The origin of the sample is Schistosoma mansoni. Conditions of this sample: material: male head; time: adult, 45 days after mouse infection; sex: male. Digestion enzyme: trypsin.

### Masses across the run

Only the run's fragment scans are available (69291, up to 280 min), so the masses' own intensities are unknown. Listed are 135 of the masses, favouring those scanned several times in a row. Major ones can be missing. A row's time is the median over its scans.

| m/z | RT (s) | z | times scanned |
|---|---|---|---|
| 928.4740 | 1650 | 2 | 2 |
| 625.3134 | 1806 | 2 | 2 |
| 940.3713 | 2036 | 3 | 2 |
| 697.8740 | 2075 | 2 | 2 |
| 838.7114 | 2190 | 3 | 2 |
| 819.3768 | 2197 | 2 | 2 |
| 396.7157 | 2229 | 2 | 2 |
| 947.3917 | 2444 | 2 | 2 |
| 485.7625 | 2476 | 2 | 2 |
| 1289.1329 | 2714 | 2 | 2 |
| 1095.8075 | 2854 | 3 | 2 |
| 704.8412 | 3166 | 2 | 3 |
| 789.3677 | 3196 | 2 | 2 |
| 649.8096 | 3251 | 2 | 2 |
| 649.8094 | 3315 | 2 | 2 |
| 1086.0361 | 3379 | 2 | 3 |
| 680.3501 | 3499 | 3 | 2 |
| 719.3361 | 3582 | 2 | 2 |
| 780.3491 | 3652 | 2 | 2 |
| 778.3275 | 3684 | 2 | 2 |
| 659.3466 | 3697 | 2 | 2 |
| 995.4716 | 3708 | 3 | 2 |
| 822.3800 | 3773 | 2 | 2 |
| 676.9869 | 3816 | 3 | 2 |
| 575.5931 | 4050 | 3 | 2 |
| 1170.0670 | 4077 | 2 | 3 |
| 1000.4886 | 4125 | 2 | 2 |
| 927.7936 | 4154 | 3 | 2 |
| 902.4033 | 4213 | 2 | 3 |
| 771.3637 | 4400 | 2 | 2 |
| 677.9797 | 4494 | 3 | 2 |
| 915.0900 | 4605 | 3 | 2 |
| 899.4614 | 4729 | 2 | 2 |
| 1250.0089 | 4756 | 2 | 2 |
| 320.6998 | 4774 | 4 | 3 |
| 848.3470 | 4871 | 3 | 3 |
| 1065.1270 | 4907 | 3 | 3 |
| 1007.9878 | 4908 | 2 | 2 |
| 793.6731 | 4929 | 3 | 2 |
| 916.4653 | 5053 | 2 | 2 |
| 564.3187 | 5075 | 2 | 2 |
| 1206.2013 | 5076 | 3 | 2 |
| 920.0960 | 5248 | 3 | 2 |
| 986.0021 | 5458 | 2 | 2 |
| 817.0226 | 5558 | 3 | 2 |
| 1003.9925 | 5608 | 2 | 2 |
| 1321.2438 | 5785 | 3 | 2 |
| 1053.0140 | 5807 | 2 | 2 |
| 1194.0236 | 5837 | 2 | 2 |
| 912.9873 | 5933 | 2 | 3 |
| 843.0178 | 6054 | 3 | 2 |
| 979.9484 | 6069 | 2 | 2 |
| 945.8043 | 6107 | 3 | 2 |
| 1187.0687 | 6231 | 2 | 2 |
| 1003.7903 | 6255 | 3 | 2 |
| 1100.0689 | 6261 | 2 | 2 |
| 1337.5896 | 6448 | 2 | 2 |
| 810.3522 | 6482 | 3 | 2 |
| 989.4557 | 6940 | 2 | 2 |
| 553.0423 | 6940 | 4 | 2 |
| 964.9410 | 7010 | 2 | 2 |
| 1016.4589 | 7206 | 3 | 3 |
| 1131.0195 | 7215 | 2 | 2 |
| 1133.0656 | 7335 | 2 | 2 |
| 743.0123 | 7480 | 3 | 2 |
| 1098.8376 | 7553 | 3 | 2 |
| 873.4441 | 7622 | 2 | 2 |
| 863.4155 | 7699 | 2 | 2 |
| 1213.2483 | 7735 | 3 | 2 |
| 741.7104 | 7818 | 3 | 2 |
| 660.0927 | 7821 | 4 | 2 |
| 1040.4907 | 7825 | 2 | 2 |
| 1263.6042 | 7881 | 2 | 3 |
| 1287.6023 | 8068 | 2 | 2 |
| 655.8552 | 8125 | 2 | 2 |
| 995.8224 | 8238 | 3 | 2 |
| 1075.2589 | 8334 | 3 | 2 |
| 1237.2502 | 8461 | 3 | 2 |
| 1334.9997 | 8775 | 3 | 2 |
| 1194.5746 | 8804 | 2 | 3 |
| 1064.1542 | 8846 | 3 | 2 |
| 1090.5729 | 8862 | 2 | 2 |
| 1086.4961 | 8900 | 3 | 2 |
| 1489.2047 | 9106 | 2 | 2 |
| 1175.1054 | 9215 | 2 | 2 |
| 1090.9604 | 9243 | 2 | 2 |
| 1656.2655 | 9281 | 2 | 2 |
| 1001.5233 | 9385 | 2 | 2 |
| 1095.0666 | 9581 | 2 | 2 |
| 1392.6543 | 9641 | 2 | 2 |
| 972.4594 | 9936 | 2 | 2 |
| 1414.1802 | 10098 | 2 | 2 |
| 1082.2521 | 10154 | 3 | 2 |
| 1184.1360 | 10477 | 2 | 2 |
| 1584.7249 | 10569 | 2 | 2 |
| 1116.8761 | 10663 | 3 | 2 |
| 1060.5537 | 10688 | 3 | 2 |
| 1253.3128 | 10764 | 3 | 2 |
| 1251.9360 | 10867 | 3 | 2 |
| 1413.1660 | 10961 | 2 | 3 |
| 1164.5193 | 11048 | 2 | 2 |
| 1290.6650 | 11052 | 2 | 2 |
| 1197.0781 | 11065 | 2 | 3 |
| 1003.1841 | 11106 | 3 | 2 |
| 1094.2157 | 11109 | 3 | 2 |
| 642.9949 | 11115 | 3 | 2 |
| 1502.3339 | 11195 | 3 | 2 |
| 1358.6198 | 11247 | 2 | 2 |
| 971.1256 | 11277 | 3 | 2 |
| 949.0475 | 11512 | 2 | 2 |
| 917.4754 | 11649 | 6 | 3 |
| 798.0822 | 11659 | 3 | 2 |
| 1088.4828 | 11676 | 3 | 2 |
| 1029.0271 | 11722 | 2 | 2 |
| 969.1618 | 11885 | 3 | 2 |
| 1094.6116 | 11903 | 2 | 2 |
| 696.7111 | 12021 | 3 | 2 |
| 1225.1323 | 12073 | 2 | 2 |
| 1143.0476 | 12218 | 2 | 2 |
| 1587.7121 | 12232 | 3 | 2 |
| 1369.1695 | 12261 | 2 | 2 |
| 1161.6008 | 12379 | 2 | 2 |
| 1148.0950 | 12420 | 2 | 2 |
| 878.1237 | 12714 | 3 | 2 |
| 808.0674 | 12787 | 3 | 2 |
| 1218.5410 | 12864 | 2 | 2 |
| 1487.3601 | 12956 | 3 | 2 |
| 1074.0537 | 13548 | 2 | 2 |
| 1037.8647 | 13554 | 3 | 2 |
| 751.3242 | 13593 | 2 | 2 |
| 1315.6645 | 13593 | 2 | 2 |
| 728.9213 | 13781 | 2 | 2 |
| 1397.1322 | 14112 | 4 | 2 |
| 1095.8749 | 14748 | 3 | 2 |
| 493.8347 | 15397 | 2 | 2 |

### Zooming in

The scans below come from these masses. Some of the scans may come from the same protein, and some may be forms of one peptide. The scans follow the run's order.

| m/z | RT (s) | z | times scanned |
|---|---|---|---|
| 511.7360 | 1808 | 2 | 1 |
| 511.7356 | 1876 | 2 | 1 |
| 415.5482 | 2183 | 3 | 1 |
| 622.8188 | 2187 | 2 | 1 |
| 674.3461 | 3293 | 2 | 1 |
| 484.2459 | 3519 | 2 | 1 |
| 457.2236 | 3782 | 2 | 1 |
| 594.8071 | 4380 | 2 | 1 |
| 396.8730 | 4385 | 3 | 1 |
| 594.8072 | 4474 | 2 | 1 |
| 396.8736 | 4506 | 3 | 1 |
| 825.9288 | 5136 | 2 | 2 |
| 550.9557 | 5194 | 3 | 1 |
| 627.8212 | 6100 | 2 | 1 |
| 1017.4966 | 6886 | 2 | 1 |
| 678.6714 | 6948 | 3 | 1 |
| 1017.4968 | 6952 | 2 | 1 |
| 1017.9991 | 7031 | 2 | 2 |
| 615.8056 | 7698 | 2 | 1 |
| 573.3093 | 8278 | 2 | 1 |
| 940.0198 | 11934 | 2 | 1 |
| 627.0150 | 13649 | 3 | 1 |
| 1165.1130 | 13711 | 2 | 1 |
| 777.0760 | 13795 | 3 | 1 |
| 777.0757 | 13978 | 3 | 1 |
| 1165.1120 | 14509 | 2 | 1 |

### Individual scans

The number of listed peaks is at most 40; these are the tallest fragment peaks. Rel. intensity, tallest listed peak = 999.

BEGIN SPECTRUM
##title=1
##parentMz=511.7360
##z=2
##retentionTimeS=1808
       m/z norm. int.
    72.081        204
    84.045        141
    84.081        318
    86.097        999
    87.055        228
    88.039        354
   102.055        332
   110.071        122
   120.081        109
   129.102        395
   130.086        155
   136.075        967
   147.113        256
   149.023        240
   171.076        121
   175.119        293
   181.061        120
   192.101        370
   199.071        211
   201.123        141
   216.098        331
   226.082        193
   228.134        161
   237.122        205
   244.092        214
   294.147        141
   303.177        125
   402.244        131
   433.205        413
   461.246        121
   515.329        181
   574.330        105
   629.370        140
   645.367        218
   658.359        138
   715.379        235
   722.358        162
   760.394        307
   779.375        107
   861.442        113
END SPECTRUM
Peaks accounted for:
147.113 → y1 +K
294.147 → y2 +M(+15.99)
722.358 → y6
779.375 → y7 +G
244.092 → b2 +NE
129.102 → y1-H2O
130.086 → y1-NH3
658.359 → y6-CH4SO
715.379 → y7-CH4SO
226.082 → b2-H2O
87.055 → a1
216.098 → a2
84.045 → immonium E-H2O
84.081 → immonium K-NH3
86.097 → immonium L/I
102.055 → immonium E
Suggested sequence: NEGPMSLM(+15.99)K
Probability: 95%
Alternatives: NEGPM(+15.99)SLMK (5%)
Positional isomers that this scan does not fully resolve.
From: ADP/ATP translocase (A0A3Q0KI71)

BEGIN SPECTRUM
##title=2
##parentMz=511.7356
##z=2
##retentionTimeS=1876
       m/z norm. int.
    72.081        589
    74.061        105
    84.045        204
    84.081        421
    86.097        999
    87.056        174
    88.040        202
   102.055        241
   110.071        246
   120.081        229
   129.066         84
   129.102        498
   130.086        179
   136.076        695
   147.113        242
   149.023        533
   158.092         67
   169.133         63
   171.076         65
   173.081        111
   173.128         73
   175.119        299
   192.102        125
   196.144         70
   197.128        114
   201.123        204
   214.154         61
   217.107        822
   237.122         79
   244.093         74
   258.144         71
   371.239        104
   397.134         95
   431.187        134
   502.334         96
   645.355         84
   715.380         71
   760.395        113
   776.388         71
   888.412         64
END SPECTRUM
Peaks accounted for:
147.113 → y1 +K
244.093 → b2 +NE
129.102 → y1-H2O
130.086 → y1-NH3
715.380 → y7-CH4SO
87.056 → a1
84.045 → immonium E-H2O
84.081 → immonium K-NH3
86.097 → immonium L/I
102.055 → immonium E
Suggested sequence: NEGPMSLM(+15.99)K
Probability: 45%
Alternatives: NEGPM(+15.99)SLMK (45%)
Positional isomers that this scan does not fully resolve.
From: ADP/ATP translocase (A0A3Q0KI71)

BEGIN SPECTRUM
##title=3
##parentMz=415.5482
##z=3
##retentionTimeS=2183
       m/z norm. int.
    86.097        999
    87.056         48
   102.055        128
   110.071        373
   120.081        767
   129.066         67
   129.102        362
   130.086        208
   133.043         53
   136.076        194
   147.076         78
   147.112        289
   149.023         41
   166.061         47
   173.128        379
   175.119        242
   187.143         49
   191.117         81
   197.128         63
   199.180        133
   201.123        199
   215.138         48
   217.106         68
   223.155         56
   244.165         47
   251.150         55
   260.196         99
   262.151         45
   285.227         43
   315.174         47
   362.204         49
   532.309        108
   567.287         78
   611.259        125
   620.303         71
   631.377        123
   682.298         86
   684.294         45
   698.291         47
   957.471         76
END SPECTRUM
Peaks accounted for:
147.112 → y1 +K
260.196 → y2 +L
187.143 → y3(2+) +I
957.471 → y8
129.102 → y1-H2O
130.086 → y1-NH3
147.076 → a2
86.097 → immonium L/I
102.055 → immonium E
110.071 → immonium H
133.043 → immonium C(cam)
Suggested sequence: SSIHC(+57.02)ASEILK
Probability: 90%
Alternatives: nothing close
From: ADP/ATP translocase (A0A3Q0KI71)

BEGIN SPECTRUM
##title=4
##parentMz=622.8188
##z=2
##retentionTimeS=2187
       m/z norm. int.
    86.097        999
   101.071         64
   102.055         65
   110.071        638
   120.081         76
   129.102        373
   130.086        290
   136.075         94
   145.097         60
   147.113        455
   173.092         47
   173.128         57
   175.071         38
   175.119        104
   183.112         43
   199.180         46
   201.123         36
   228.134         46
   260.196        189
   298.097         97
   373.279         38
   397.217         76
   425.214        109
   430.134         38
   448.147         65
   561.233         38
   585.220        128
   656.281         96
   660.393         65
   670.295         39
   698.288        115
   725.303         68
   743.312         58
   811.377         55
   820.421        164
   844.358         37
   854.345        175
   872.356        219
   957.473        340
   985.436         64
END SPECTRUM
Same neutral mass as scan 3, in a different charge state and at about the same time. Shared peaks include that scan's y1, y2 and y8.
Peaks accounted for:
147.113 → y1 +K
260.196 → y2 +L
373.279 → y3 +I
660.393 → y6 +ASE
820.421 → y7 +C(+57.02)
957.473 → y8 +H
175.071 → b2 +SS
425.214 → b4 +IH
656.281 → b6 +C(+57.02)A
743.312 → b7 +S
872.356 → b8 +E
985.436 → b9 +I
129.102 → y1-H2O
130.086 → y1-NH3
725.303 → b7-H2O
854.345 → b8-H2O
397.217 → a4
844.358 → a8
173.128 → internal SI-CO
183.112 → internal SI-H2O
201.123 → internal SI
298.097 → internal HC(+57.02)
448.147 → internal C(+57.02)ASE
86.097 → immonium L/I
102.055 → immonium E
110.071 → immonium H
Suggested sequence: SSIHC(+57.02)ASEILK
Probability: 99%
Alternatives: nothing close
From: ADP/ATP translocase (A0A3Q0KI71)

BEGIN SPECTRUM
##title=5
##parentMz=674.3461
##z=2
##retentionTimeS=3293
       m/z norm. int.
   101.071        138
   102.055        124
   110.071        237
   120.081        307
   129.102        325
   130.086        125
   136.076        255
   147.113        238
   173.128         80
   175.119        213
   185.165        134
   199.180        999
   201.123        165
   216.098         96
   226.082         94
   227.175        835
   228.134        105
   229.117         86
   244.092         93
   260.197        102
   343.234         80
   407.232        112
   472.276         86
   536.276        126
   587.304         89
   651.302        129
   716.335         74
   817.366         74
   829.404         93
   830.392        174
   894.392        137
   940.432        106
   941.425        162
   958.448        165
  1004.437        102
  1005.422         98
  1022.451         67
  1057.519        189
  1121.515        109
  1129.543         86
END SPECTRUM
Peaks accounted for:
147.113 → y1 +K
260.197 → y2 +I
407.232 → y3 +M(+15.99)
536.276 → y4 +E
651.302 → y5 +D
894.392 → y7 +N(+0.98)Q
1022.451 → y8 +Q
1121.515 → y9 +V
227.175 → b2 +LL
129.102 → y1-H2O
130.086 → y1-NH3
343.234 → y3-CH4SO
472.276 → y4-CH4SO
587.304 → y5-CH4SO
830.392 → y7-CH4SO
958.448 → y8-CH4SO
1004.437 → y8-H2O
1005.422 → y8-NH3
1057.519 → y9-CH4SO
199.180 → a2
216.098 → internal QN(+0.98)-CO
228.134 → internal VQ
244.092 → internal QN(+0.98)
101.071 → immonium Q
102.055 → immonium E
Suggested sequence: LLVQN(+0.98)QDEM(+15.99)IK
Probability: 70%
Alternatives: LLVQNQ(+0.98)DEM(+15.99)IK (25%)
Positional isomers that this scan does not fully resolve.
From: ADP/ATP translocase (A0A3Q0KI71)

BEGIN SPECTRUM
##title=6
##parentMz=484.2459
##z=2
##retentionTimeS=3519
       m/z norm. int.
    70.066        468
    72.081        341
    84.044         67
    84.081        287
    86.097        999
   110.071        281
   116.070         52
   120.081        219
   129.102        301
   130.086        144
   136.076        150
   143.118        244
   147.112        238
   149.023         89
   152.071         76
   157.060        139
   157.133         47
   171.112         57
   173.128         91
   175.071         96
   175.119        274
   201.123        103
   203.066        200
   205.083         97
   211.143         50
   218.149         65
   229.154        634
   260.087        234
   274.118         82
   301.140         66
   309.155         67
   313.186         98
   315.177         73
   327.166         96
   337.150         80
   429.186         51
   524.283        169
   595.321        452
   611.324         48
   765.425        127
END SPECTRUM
Peaks accounted for:
175.119 → y1 +R
595.321 → y5
765.425 → y7 +GI
203.066 → b2 +SD
260.087 → b3 +G
175.071 → a2
86.097 → immonium L/I
136.076 → immonium Y
Suggested sequence: SDGISGLYR
Probability: 99%
Alternatives: nothing close
From: a variant or close relative of ADP/ATP translocase (A0A3Q0KI71)

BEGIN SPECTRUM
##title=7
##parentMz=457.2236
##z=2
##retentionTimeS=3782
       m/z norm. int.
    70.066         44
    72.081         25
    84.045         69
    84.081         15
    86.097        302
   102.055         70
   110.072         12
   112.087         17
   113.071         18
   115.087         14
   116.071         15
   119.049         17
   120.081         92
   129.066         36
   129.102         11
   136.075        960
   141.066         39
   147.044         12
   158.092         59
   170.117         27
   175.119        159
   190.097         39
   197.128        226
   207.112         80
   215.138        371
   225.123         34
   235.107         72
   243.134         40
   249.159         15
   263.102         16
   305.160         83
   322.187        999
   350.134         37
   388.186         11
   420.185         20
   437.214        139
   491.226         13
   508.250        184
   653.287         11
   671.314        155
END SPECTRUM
Peaks accounted for:
175.119 → y1 +R
322.187 → y2 +F
437.214 → y3 +D
508.250 → y4 +A
671.314 → y5 +Y
243.134 → b2 +EL
158.092 → y1-NH3
305.160 → y2-NH3
420.185 → y3-NH3
491.226 → y4-NH3
225.123 → b2-H2O
388.186 → b3-H2O
102.055 → a1
215.138 → a2
207.112 → internal YA-CO
235.107 → internal YA
263.102 → internal DF
350.134 → internal YAD
84.045 → immonium E-H2O
86.097 → immonium L/I
112.087 → immonium R-NH3
120.081 → immonium F
136.075 → immonium Y
Suggested sequence: ELYADFR
Probability: 99%
Alternatives: nothing close
From: ADP/ATP translocase (A0A3Q0KI71)

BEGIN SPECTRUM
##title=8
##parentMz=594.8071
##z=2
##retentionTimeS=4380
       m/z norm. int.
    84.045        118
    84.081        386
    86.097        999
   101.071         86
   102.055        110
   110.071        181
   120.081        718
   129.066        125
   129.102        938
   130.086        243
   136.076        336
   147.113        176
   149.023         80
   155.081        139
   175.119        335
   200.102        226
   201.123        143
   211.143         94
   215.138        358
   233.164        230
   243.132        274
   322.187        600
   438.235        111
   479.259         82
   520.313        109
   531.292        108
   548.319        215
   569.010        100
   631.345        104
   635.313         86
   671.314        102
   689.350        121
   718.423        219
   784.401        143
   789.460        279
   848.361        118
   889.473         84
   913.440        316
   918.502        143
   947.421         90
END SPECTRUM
Relative to scan 7, this peptide measures about 275.17 Da heavier. The peaks in common include that scan's y1, y2 and y5.
Peaks accounted for:
175.119 → y1 +R
322.187 → y2 +F
671.314 → y5 +YAD
784.401 → y6 +L
913.440 → y7 +E
84.045 → immonium E-H2O
84.081 → immonium K-NH3
86.097 → immonium L/I
102.055 → immonium E
120.081 → immonium F
136.076 → immonium Y
Suggested sequence: FKELYADFR
Probability: 98%
Alternatives: nothing close
From: ADP/ATP translocase (A0A3Q0KI71)
Another precursor seems to contribute: AGAAEAGLPLYR (2+, m/z 594.82): b2 129.066, b3 200.102, y4 548.319, y6 718.423, y7 789.460, y8 918.502

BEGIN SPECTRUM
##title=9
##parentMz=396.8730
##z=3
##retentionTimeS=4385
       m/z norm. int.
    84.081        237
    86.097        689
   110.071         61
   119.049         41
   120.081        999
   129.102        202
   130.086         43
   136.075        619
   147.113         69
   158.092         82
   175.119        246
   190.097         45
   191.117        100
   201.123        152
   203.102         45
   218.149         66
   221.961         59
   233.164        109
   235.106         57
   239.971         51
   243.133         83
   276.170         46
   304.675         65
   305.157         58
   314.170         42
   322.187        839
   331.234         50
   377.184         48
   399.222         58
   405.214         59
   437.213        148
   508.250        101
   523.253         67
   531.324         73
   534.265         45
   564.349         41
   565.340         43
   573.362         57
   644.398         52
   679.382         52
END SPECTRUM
Compared with scan 7, this peptide measures about 275.16 Da heavier. Recurring here: scan 7's y1, y2, y3 and y4.
Peaks accounted for:
175.119 → y1 +R
322.187 → y2 +F
437.213 → y3 +D
508.250 → y4 +A
276.170 → b2 +FK
405.214 → b3 +E
158.092 → y1-NH3
305.157 → y2-NH3
235.106 → internal YA
243.133 → internal EL
84.081 → immonium K-NH3
86.097 → immonium L/I
120.081 → immonium F
136.075 → immonium Y
Suggested sequence: FKELYADFR
Probability: 99%
Alternatives: nothing close
From: ADP/ATP translocase (A0A3Q0KI71)

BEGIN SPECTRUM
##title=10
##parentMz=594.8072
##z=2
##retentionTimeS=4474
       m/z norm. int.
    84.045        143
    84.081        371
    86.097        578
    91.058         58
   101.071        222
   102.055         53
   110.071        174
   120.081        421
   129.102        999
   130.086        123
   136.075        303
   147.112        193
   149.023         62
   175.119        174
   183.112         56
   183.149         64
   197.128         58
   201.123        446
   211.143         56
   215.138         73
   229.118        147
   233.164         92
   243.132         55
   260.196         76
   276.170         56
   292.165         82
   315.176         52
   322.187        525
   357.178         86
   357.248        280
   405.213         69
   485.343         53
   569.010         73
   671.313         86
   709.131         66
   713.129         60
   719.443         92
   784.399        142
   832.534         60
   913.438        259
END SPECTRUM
Same precursor as scan 8, but 2 min later. Shared peaks include scan 8's y1, y2, y5, y6 and y7.
Peaks accounted for:
175.119 → y1 +R
322.187 → y2 +F
671.313 → y5 +YAD
784.399 → y6 +L
913.438 → y7 +E
276.170 → b2 +FK
405.213 → b3 +E
84.045 → immonium E-H2O
84.081 → immonium K-NH3
86.097 → immonium L/I
102.055 → immonium E
120.081 → immonium F
136.075 → immonium Y
Suggested sequence: FKELYADFR
Probability: 99%
Alternatives: nothing close
From: ADP/ATP translocase (A0A3Q0KI71)

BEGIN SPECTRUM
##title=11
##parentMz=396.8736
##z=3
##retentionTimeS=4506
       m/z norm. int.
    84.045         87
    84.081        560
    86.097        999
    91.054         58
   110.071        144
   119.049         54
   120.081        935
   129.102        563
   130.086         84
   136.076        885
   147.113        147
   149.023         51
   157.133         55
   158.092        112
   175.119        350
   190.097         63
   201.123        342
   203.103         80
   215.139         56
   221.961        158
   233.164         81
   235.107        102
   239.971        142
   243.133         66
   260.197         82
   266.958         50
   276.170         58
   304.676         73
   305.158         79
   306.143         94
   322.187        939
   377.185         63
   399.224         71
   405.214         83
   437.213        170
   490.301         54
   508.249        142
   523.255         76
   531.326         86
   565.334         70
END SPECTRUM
The same neutral mass as scan 10, in a different charge state. Shared peaks include scan 10's b2, b3, y1 and y2.
Peaks accounted for:
175.119 → y1 +R
322.187 → y2 +F
437.213 → y3 +D
508.249 → y4 +A
276.170 → b2 +FK
405.214 → b3 +E
158.092 → y1-NH3
305.158 → y2-NH3
215.139 → internal EL-CO
235.107 → internal YA
243.133 → internal EL
84.045 → immonium E-H2O
84.081 → immonium K-NH3
86.097 → immonium L/I
120.081 → immonium F
136.076 → immonium Y
Suggested sequence: FKELYADFR
Probability: 98%
Alternatives: nothing close
From: ADP/ATP translocase (A0A3Q0KI71)

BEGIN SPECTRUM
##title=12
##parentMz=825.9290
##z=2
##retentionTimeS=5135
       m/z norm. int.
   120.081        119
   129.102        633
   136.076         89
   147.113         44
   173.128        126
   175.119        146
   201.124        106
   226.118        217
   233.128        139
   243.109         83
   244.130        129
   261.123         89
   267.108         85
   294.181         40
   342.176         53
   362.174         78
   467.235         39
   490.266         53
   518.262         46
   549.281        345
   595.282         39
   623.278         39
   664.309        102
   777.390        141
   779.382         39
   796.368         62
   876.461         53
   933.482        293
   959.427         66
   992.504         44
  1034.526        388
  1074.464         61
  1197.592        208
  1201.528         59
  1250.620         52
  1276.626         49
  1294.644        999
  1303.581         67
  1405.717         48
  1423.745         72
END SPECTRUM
Peaks accounted for:
175.119 → y1 +R
549.281 → y4 +C(+57.02)TL
664.309 → y5 +D
777.390 → y6 +I
876.461 → y7 +V
933.482 → y8 +G
1034.526 → y9 +T
1197.592 → y10 +Y
1294.644 → y11 +P
1276.626 → y11-H2O
1405.717 → y12-NH3
201.124 → a2
233.128 → internal PY-CO
244.130 → internal DK
261.123 → internal PY
490.266 → internal KPYT
518.262 → internal PYTGV
136.076 → immonium Y
Suggested sequence: LDKPYTGVIDC(+57.02)TLR
Probability: 99%
Alternatives: nothing close
From: ADP/ATP translocase (A0A3Q0KI71)

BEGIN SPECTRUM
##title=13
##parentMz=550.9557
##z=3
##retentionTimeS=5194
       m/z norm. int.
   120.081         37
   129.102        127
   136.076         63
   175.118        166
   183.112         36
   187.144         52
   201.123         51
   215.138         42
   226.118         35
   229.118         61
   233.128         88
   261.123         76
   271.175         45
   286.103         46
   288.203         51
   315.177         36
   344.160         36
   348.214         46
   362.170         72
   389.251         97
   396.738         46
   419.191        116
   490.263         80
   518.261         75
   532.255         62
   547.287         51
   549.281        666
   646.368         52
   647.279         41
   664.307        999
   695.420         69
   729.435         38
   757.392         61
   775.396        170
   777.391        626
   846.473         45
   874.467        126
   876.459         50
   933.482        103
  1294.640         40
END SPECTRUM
The same neutral mass as scan 12, at another charge. Recurring here: that scan's y1, y4, y5, y6, y7, y8 and y11.
Peaks accounted for:
175.118 → y1 +R
288.203 → y2 +L
389.251 → y3 +T
549.281 → y4 +C(+57.02)
664.307 → y5 +D
777.391 → y6 +I
876.459 → y7 +V
933.482 → y8 +G
1294.640 → y11 +PYT
229.118 → b2 +LD
775.396 → b7
874.467 → b8 +V
271.175 → y2-NH3
532.255 → y4-NH3
647.279 → y5-NH3
757.392 → b7-H2O
201.123 → a2
846.473 → a8
187.144 → internal TL-CO
215.138 → internal TL
233.128 → internal PY-CO
261.123 → internal PY
344.160 → internal PYT-H2O
362.170 → internal PYT
419.191 → internal PYTG
490.263 → internal KPYT
518.261 → internal PYTGV
136.076 → immonium Y
Suggested sequence: LDKPYTGVIDC(+57.02)TLR
Probability: 99%
Alternatives: nothing close
From: ADP/ATP translocase (A0A3Q0KI71)

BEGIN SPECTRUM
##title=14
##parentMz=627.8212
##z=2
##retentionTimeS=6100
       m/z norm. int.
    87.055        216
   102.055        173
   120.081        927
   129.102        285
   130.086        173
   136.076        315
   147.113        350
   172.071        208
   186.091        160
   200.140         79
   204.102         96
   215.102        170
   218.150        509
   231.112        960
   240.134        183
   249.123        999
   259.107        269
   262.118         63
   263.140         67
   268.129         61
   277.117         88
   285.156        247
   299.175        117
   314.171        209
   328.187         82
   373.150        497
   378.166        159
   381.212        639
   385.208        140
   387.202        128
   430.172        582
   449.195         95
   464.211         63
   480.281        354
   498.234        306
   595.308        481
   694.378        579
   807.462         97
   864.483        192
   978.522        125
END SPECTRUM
Peaks accounted for:
147.113 → y1 +K
218.150 → y2 +A
381.212 → y3 +Y
480.281 → y4 +V
595.308 → y5 +D
694.378 → y6 +V
807.462 → y7 +L
864.483 → y8 +G
978.522 → y9 +N
277.117 → b2 +EF
129.102 → y1-H2O
130.086 → y1-NH3
200.140 → y2-H2O
259.107 → b2-H2O
373.150 → b3-H2O
430.172 → b4-H2O
102.055 → a1
249.123 → a2
172.071 → internal NG
215.102 → internal VD
262.118 → internal FN
263.140 → internal VY
285.156 → internal NGL
314.171 → internal VDV
328.187 → internal LVD
378.166 → internal DVY
385.208 → internal GLVD
87.055 → immonium N
120.081 → immonium F
136.076 → immonium Y
Suggested sequence: EFNGLVDVYAK
Probability: 99%
Alternatives: nothing close
From: ADP/ATP translocase (A0A3Q0KI71)

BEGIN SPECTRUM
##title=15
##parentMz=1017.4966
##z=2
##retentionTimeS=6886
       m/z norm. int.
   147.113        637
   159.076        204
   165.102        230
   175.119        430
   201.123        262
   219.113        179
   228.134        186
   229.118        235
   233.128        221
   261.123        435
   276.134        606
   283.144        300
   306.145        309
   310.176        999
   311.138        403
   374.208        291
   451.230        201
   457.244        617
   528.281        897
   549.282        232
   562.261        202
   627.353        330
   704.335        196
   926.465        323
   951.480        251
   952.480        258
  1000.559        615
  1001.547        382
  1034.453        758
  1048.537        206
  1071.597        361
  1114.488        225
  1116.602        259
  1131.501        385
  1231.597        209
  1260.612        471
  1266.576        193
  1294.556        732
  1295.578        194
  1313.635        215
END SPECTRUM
Peaks accounted for:
147.113 → y1 +K
310.176 → y2 +Y
457.244 → y3 +F
528.281 → y4 +A
627.353 → y5 +V
1000.559 → y8 +PYL
159.076 → b2 +SA
306.145 → b3 +F
562.261 → b5 +QQ
1034.453 → b9
1131.501 → b10 +P
1294.556 → b11 +Y
704.335 → b12(2+) +L
549.282 → y9-H2O(2+)
1114.488 → b10-NH3
1266.576 → a11
219.113 → internal AF
233.128 → internal PY-CO
261.123 → internal PY
276.134 → internal FQ
283.144 → internal FY-CO
311.138 → internal FY
374.208 → internal PYL
Suggested sequence: SAFQQNKDDPYLVAFYK
Probability: 99%
Alternatives: nothing close
From: ADP/ATP translocase (A0A3Q0KI71)

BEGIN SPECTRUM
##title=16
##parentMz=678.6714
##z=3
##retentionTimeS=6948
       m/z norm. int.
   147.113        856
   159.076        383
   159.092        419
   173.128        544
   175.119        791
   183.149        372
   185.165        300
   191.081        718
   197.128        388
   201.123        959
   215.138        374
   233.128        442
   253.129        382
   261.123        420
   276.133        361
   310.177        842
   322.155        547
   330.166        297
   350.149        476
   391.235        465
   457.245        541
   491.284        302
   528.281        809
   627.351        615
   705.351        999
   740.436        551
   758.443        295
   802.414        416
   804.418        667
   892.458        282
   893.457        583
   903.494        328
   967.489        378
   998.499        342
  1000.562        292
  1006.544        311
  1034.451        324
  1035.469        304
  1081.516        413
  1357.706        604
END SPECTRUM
The same neutral mass as scan 15, at another charge. The peaks in common include that scan's b2, b9, y1, y2, y3, y4, y5 and y8.
Peaks accounted for:
147.113 → y1 +K
310.177 → y2 +Y
457.245 → y3 +F
528.281 → y4 +A
627.351 → y5 +V
740.436 → y6 +L
903.494 → y7 +Y
1000.562 → y8 +P
159.076 → b2 +SA
1034.451 → b9
Suggested sequence: SAFQQNKDDPYLVAFYK
Probability: 99%
Alternatives: nothing close
From: ADP/ATP translocase (A0A3Q0KI71)

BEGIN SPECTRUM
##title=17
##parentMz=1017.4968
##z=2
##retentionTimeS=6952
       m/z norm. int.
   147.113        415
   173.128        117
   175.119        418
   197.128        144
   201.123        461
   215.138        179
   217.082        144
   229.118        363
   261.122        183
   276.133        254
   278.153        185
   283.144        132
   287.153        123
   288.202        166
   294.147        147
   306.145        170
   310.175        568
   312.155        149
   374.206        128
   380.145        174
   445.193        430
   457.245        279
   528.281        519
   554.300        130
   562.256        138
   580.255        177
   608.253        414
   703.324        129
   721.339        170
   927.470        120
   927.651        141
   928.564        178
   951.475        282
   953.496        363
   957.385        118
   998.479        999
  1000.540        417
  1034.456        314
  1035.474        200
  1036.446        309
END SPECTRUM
Same precursor as scan 15. Recurring here: that scan's b3, b5, b9, y1, y2, y3, y4 and y8.
Peaks accounted for:
147.113 → y1 +K
310.175 → y2 +Y
457.245 → y3 +F
528.281 → y4 +A
1000.540 → y8
306.145 → b3 +SAF
562.256 → b5 +QQ
1034.456 → b9
278.153 → a3
374.206 → internal PYL
Suggested sequence: SAFQQNKDDPYLVAFYK
Probability: 90%
Alternatives: nothing close
From: ADP/ATP translocase (A0A3Q0KI71)

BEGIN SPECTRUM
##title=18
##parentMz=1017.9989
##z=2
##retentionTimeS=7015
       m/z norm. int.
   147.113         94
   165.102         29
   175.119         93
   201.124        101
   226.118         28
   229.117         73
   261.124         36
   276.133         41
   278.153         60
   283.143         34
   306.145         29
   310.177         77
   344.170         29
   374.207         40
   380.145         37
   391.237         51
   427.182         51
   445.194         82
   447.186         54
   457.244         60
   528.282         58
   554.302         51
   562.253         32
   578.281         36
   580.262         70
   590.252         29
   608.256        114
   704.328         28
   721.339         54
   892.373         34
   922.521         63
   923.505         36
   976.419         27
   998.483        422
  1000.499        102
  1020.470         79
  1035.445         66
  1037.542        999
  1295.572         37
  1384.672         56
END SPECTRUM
Against scan 16, this peptide measures about 0.99 Da heavier. Recurring here: that scan's y1, y2, y3 and y4. Shifted by that mass: scan 16's b9 to 1035.445.
Peaks accounted for:
147.113 → y1 +K
310.177 → y2 +Y
457.244 → y3 +F
528.282 → y4 +A
306.145 → b3 +SAF
1035.445 → b9
278.153 → a3
Suggested sequence: SAFQQN(+0.98)KDDPYLVAFYK
Probability: 55%
Alternatives: SAFQQNKDDPYLVAFYK at M+1 (10%); SAFQQ(+0.98)NKDDPYLVAFYK (5%); SAFQ(+0.98)QNKDDPYLVAFYK (5%); none of these (25%)
From: ADP/ATP translocase (A0A3Q0KI71), if the peptide is right

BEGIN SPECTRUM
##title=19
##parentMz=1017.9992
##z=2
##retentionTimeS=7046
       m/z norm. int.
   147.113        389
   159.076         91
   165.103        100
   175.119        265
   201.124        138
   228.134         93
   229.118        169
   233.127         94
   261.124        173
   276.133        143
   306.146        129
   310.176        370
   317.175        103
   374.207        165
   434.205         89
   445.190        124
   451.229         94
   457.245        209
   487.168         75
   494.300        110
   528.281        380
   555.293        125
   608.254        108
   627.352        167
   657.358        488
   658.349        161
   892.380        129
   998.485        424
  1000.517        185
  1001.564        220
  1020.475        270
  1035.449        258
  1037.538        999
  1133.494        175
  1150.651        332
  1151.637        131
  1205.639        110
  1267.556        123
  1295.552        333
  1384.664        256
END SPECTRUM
Compared with scan 16, the neutral mass is about 0.99 Da heavier. Recurring here: scan 16's b2, y1, y2, y3, y4 and y5. Shifted by that mass: scan 16's b9 to 1035.449.
Peaks accounted for:
147.113 → y1 +K
310.176 → y2 +Y
457.245 → y3 +F
528.281 → y4 +A
627.352 → y5 +V
159.076 → b2 +SA
306.146 → b3 +F
434.205 → b4 +Q
1035.449 → b9
1295.552 → b11 +PY
1267.556 → a11
374.207 → internal PYL
Suggested sequence: SAFQQN(+0.98)KDDPYLVAFYK
Probability: 65%
Alternatives: SAFQQ(+0.98)NKDDPYLVAFYK (25%)
Positional isomers that this scan does not fully resolve.
From: ADP/ATP translocase (A0A3Q0KI71)

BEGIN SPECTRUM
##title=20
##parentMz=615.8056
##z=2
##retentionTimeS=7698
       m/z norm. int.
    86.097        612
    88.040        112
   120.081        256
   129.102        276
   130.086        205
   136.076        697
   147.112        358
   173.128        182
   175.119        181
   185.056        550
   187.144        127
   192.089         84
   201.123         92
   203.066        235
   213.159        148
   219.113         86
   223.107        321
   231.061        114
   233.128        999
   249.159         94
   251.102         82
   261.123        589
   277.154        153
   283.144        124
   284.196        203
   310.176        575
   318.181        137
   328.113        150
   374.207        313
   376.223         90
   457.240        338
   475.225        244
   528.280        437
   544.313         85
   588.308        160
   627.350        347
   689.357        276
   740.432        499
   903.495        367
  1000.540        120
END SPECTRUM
Against scan 15, this peptide measures about 803.38 Da lighter. The peaks in common include scan 15's y1, y2, y3, y4, y5 and y8. Moved by the same mass: scan 15's b10 to 328.113 (b3 here).
Peaks accounted for:
147.112 → y1 +K
310.176 → y2 +Y
457.240 → y3 +F
528.280 → y4 +A
627.350 → y5 +V
740.432 → y6 +L
903.495 → y7 +Y
1000.540 → y8 +P
231.061 → b2 +DD
328.113 → b3 +P
129.102 → y1-H2O
130.086 → y1-NH3
88.040 → a1
203.066 → a2
213.159 → internal LV
219.113 → internal AF
233.128 → internal PY-CO
249.159 → internal YL-CO
261.123 → internal PY
277.154 → internal YL
284.196 → internal LVA
318.181 → internal VAF
374.207 → internal PYL
376.223 → internal YLV
544.313 → internal PYLVA
86.097 → immonium L/I
120.081 → immonium F
136.076 → immonium Y
Suggested sequence: DDPYLVAFYK
Probability: 99%
Alternatives: nothing close
From: ADP/ATP translocase (A0A3Q0KI71)

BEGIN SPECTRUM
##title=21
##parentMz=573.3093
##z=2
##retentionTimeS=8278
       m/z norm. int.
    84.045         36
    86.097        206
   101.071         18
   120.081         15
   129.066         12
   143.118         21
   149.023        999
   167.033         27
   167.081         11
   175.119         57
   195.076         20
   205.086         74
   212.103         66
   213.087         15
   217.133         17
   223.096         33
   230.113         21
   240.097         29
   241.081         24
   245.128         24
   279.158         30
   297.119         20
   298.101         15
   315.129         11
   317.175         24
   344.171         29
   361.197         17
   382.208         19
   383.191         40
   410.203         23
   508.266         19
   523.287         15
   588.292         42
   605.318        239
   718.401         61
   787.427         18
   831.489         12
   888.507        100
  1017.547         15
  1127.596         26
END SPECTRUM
Peaks accounted for:
175.119 → y1 +R
361.197 → y2 +W
508.266 → y3 +F
605.318 → y4 +P
718.401 → y5 +L
831.489 → y6 +L
888.507 → y7 +G
1017.547 → y8 +E
315.129 → b3 +QEG
344.171 → y2-NH3
588.292 → y4-NH3
240.097 → b2-H2O
241.081 → b2-NH3
297.119 → b3-H2O
298.101 → b3-NH3
410.203 → b4-H2O
523.287 → b5-H2O
101.071 → a1
230.113 → a2
84.045 → immonium E-H2O
86.097 → immonium L/I
120.081 → immonium F
Suggested sequence: QEGLLPFWR
Probability: 50%
Alternatives: QEGILPFWR (50%)
The sequence fits with Ile and with Leu.
From: ADP/ATP translocase (A0A3Q0KI71)

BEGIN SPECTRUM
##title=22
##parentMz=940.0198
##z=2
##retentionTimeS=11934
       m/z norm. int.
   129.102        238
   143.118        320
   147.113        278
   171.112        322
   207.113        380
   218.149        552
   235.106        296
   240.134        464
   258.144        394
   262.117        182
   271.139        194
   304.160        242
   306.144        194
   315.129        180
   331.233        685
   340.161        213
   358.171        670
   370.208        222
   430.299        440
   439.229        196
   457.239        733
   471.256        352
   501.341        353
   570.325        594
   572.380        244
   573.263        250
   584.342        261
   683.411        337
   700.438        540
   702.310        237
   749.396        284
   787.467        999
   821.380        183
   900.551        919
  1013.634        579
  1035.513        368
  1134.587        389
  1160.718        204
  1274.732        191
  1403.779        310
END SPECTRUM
Peaks accounted for:
147.113 → y1 +K
218.149 → y2 +A
331.233 → y3 +I
430.299 → y4 +V
501.341 → y5 +A
572.380 → y6 +A
700.438 → y8 +GA
787.467 → y9 +S
900.551 → y10 +L
1013.634 → y11 +L
1160.718 → y12 +F
1274.732 → y13 +N
1403.779 → y14 +E
171.112 → b2 +GL
258.144 → b3 +S
129.102 → y1-H2O
683.411 → y8-NH3
240.134 → b3-H2O
702.310 → b7-NH3
143.118 → a2
207.113 → internal SF-CO
235.106 → internal SF
262.117 → internal NF
271.139 → internal GAAA
306.144 → internal SFA
315.129 → internal AEN
Suggested sequence: GLSFAENFLLSGAAAVIAK
Probability: 99%
Alternatives: nothing close
From: ADP/ATP translocase (A0A3Q0KI71)

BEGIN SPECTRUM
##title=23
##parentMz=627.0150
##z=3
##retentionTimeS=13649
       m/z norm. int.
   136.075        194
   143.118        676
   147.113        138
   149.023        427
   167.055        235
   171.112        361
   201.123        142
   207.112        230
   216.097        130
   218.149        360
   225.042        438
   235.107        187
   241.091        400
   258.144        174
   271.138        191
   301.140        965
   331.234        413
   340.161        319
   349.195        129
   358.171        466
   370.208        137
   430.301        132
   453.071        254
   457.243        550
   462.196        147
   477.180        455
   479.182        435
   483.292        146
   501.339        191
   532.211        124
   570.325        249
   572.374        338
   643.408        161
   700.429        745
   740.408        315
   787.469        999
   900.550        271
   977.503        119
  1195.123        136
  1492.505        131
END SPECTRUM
The same neutral mass as scan 22, in a different charge state, but 29 min later. The peaks in common include scan 22's y2, y3, y4, y5, y6, y8, y9 and y10.
Peaks accounted for:
147.113 → y1 +K
218.149 → y2 +A
331.234 → y3 +I
430.301 → y4 +V
501.339 → y5 +A
572.374 → y6 +A
643.408 → y7 +A
700.429 → y8 +G
787.469 → y9 +S
900.550 → y10 +L
171.112 → b2 +GL
258.144 → b3 +S
201.123 → y2-NH3
143.118 → a2
207.112 → internal SF-CO
216.097 → internal SGA
235.107 → internal SF
271.138 → internal GAAA
462.196 → internal FAEN
Suggested sequence: GLSFAENFLLSGAAAVIAK
Probability: 99%
Alternatives: nothing close
From: ADP/ATP translocase (A0A3Q0KI71)

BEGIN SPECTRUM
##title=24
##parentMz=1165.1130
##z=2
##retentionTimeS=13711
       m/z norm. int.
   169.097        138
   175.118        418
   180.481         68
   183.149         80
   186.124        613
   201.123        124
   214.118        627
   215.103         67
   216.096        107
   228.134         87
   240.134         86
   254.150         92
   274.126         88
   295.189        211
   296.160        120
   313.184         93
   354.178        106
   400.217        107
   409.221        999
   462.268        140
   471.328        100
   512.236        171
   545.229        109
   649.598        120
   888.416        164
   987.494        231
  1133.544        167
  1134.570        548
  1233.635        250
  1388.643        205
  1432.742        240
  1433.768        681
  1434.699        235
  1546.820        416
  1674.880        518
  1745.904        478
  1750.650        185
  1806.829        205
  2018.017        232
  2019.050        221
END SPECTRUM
Peaks accounted for:
175.118 → y1 +R
409.221 → y3 +YA
1432.742 → y12
214.118 → b2 +NV
313.184 → b3 +V
400.217 → b4 +S
296.160 → b3-NH3
1674.880 → b18-H2O
186.124 → a2
Suggested sequence: NVVSGGAAGALSLVFVYSLDYAR
Probability: 90%
Alternatives: nothing close
From: ADP/ATP translocase (A0A3Q0KI71)

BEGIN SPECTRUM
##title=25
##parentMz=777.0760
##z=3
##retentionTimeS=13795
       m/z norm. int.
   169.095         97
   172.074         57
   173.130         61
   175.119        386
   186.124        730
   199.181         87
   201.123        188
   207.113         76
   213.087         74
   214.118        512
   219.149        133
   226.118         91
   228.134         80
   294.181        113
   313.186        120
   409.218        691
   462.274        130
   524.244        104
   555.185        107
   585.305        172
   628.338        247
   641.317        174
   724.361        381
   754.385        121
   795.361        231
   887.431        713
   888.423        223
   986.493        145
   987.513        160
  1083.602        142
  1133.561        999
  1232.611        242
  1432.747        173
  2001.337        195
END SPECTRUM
The same neutral mass as scan 24, in a different charge state. Shared peaks include scan 24's b2, b3, y1, y3 and y12.
Peaks accounted for:
175.119 → y1 +R
409.218 → y3 +YA
524.244 → y4 +D
724.361 → y6 +SL
887.431 → y7 +Y
986.493 → y8 +V
1133.561 → y9 +F
1432.747 → y12 +SLV
214.118 → b2 +NV
313.186 → b3 +V
186.124 → a2
173.130 → internal LS-CO
201.123 → internal LS
Suggested sequence: NVVSGGAAGALSLVFVYSLDYAR
Probability: 99%
Alternatives: nothing close
From: ADP/ATP translocase (A0A3Q0KI71)

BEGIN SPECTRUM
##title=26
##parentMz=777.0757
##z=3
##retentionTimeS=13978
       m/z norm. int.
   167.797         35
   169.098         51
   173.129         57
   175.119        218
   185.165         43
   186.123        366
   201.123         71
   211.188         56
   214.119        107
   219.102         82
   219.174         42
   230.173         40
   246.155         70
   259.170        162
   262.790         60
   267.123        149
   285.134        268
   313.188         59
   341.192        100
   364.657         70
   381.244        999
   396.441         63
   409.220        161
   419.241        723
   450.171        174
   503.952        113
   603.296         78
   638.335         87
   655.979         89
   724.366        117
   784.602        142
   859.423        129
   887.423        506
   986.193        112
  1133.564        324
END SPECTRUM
The same precursor as scan 25, but 3 min later. The peaks in common include that scan's b2, b3, y1, y3, y6, y7 and y9.
Peaks accounted for:
175.119 → y1 +R
246.155 → y2 +A
409.220 → y3 +Y
724.366 → y6 +SLD
887.423 → y7 +Y
1133.564 → y9 +FV
214.119 → b2 +NV
313.188 → b3 +V
186.123 → a2
Suggested sequence: NVVSGGAAGALSLVFVYSLDYAR
Probability: 90%
Alternatives: nothing close
From: ADP/ATP translocase (A0A3Q0KI71)

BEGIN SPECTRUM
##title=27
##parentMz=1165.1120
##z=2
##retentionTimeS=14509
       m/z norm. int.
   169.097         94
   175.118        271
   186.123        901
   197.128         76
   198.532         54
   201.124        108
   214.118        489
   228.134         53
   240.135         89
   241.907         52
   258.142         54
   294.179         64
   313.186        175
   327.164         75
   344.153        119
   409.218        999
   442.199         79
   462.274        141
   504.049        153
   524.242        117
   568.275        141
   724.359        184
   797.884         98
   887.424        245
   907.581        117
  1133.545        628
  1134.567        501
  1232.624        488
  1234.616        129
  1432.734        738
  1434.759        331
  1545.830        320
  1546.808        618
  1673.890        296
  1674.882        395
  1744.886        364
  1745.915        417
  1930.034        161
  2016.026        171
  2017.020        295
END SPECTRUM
The same precursor as scan 24, but 13 min later. The peaks in common include scan 24's b2, b3, y1, y3 and y12.
Peaks accounted for:
175.118 → y1 +R
409.218 → y3 +YA
524.242 → y4 +D
724.359 → y6 +SL
887.424 → y7 +Y
1133.545 → y9 +FV
1232.624 → y10 +V
1432.734 → y12 +SL
1545.830 → y13 +L
1673.890 → y15 +GA
2017.020 → y20
214.118 → b2 +NV
313.186 → b3 +V
568.275 → b7-NH3
1674.882 → b18-H2O
186.123 → a2
201.124 → internal LS
Suggested sequence: NVVSGGAAGALSLVFVYSLDYAR
Probability: 99%
Alternatives: nothing close
From: ADP/ATP translocase (A0A3Q0KI71)

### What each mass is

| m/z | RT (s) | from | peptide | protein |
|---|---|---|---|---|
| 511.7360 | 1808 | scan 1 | NEGPMSLM(+15.99)K (site uncertain) | ADP/ATP translocase (A0A3Q0KI71) |
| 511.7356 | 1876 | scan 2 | NEGPMSLM(+15.99)K (site uncertain) | ADP/ATP translocase (A0A3Q0KI71) |
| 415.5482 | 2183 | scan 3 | SSIHC(+57.02)ASEILK | ADP/ATP translocase (A0A3Q0KI71) |
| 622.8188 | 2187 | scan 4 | SSIHC(+57.02)ASEILK | ADP/ATP translocase (A0A3Q0KI71) |
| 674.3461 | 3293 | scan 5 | LLVQN(+0.98)QDEM(+15.99)IK (site uncertain) | ADP/ATP translocase (A0A3Q0KI71) |
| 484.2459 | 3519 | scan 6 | SDGISGLYR | a variant or close relative of ADP/ATP translocase (A0A3Q0KI71) |
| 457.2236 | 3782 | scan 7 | ELYADFR | ADP/ATP translocase (A0A3Q0KI71) |
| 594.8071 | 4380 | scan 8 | FKELYADFR | ADP/ATP translocase (A0A3Q0KI71) |
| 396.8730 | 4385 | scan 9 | FKELYADFR | ADP/ATP translocase (A0A3Q0KI71) |
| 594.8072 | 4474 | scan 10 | FKELYADFR | ADP/ATP translocase (A0A3Q0KI71) |
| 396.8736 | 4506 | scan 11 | FKELYADFR | ADP/ATP translocase (A0A3Q0KI71) |
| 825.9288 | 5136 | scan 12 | LDKPYTGVIDC(+57.02)TLR | ADP/ATP translocase (A0A3Q0KI71) |
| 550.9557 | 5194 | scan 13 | LDKPYTGVIDC(+57.02)TLR | ADP/ATP translocase (A0A3Q0KI71) |
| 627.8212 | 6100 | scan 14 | EFNGLVDVYAK | ADP/ATP translocase (A0A3Q0KI71) |
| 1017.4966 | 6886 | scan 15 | SAFQQNKDDPYLVAFYK | ADP/ATP translocase (A0A3Q0KI71) |
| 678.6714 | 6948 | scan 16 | SAFQQNKDDPYLVAFYK | ADP/ATP translocase (A0A3Q0KI71) |
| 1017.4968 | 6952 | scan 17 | SAFQQNKDDPYLVAFYK | ADP/ATP translocase (A0A3Q0KI71) |
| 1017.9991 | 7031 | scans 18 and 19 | SAFQQN(+0.98)KDDPYLVAFYK (site uncertain) | ADP/ATP translocase (A0A3Q0KI71) |
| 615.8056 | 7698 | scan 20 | DDPYLVAFYK | ADP/ATP translocase (A0A3Q0KI71) |
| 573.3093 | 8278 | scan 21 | QEGLLPFWR (I or L uncertain) | ADP/ATP translocase (A0A3Q0KI71) |
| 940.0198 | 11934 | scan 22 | GLSFAENFLLSGAAAVIAK | ADP/ATP translocase (A0A3Q0KI71) |
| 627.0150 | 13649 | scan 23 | GLSFAENFLLSGAAAVIAK | ADP/ATP translocase (A0A3Q0KI71) |
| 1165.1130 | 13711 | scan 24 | NVVSGGAAGALSLVFVYSLDYAR | ADP/ATP translocase (A0A3Q0KI71) |
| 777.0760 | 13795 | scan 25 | NVVSGGAAGALSLVFVYSLDYAR | ADP/ATP translocase (A0A3Q0KI71) |
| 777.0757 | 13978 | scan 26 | NVVSGGAAGALSLVFVYSLDYAR | ADP/ATP translocase (A0A3Q0KI71) |
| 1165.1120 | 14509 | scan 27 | NVVSGGAAGALSLVFVYSLDYAR | ADP/ATP translocase (A0A3Q0KI71) |

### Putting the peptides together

- Scans 1, 2, 3, 4, 5, 6, 7, 8, 9, 10, 11, 12, 13, 14, 15, 16, 17, 19, 20, 21, 22, 23, 24, 25, 26 and 27: 13 peptides of ADP/ATP translocase (A0A3Q0KI71) or of its close relatives. Scan 18 may belong here too.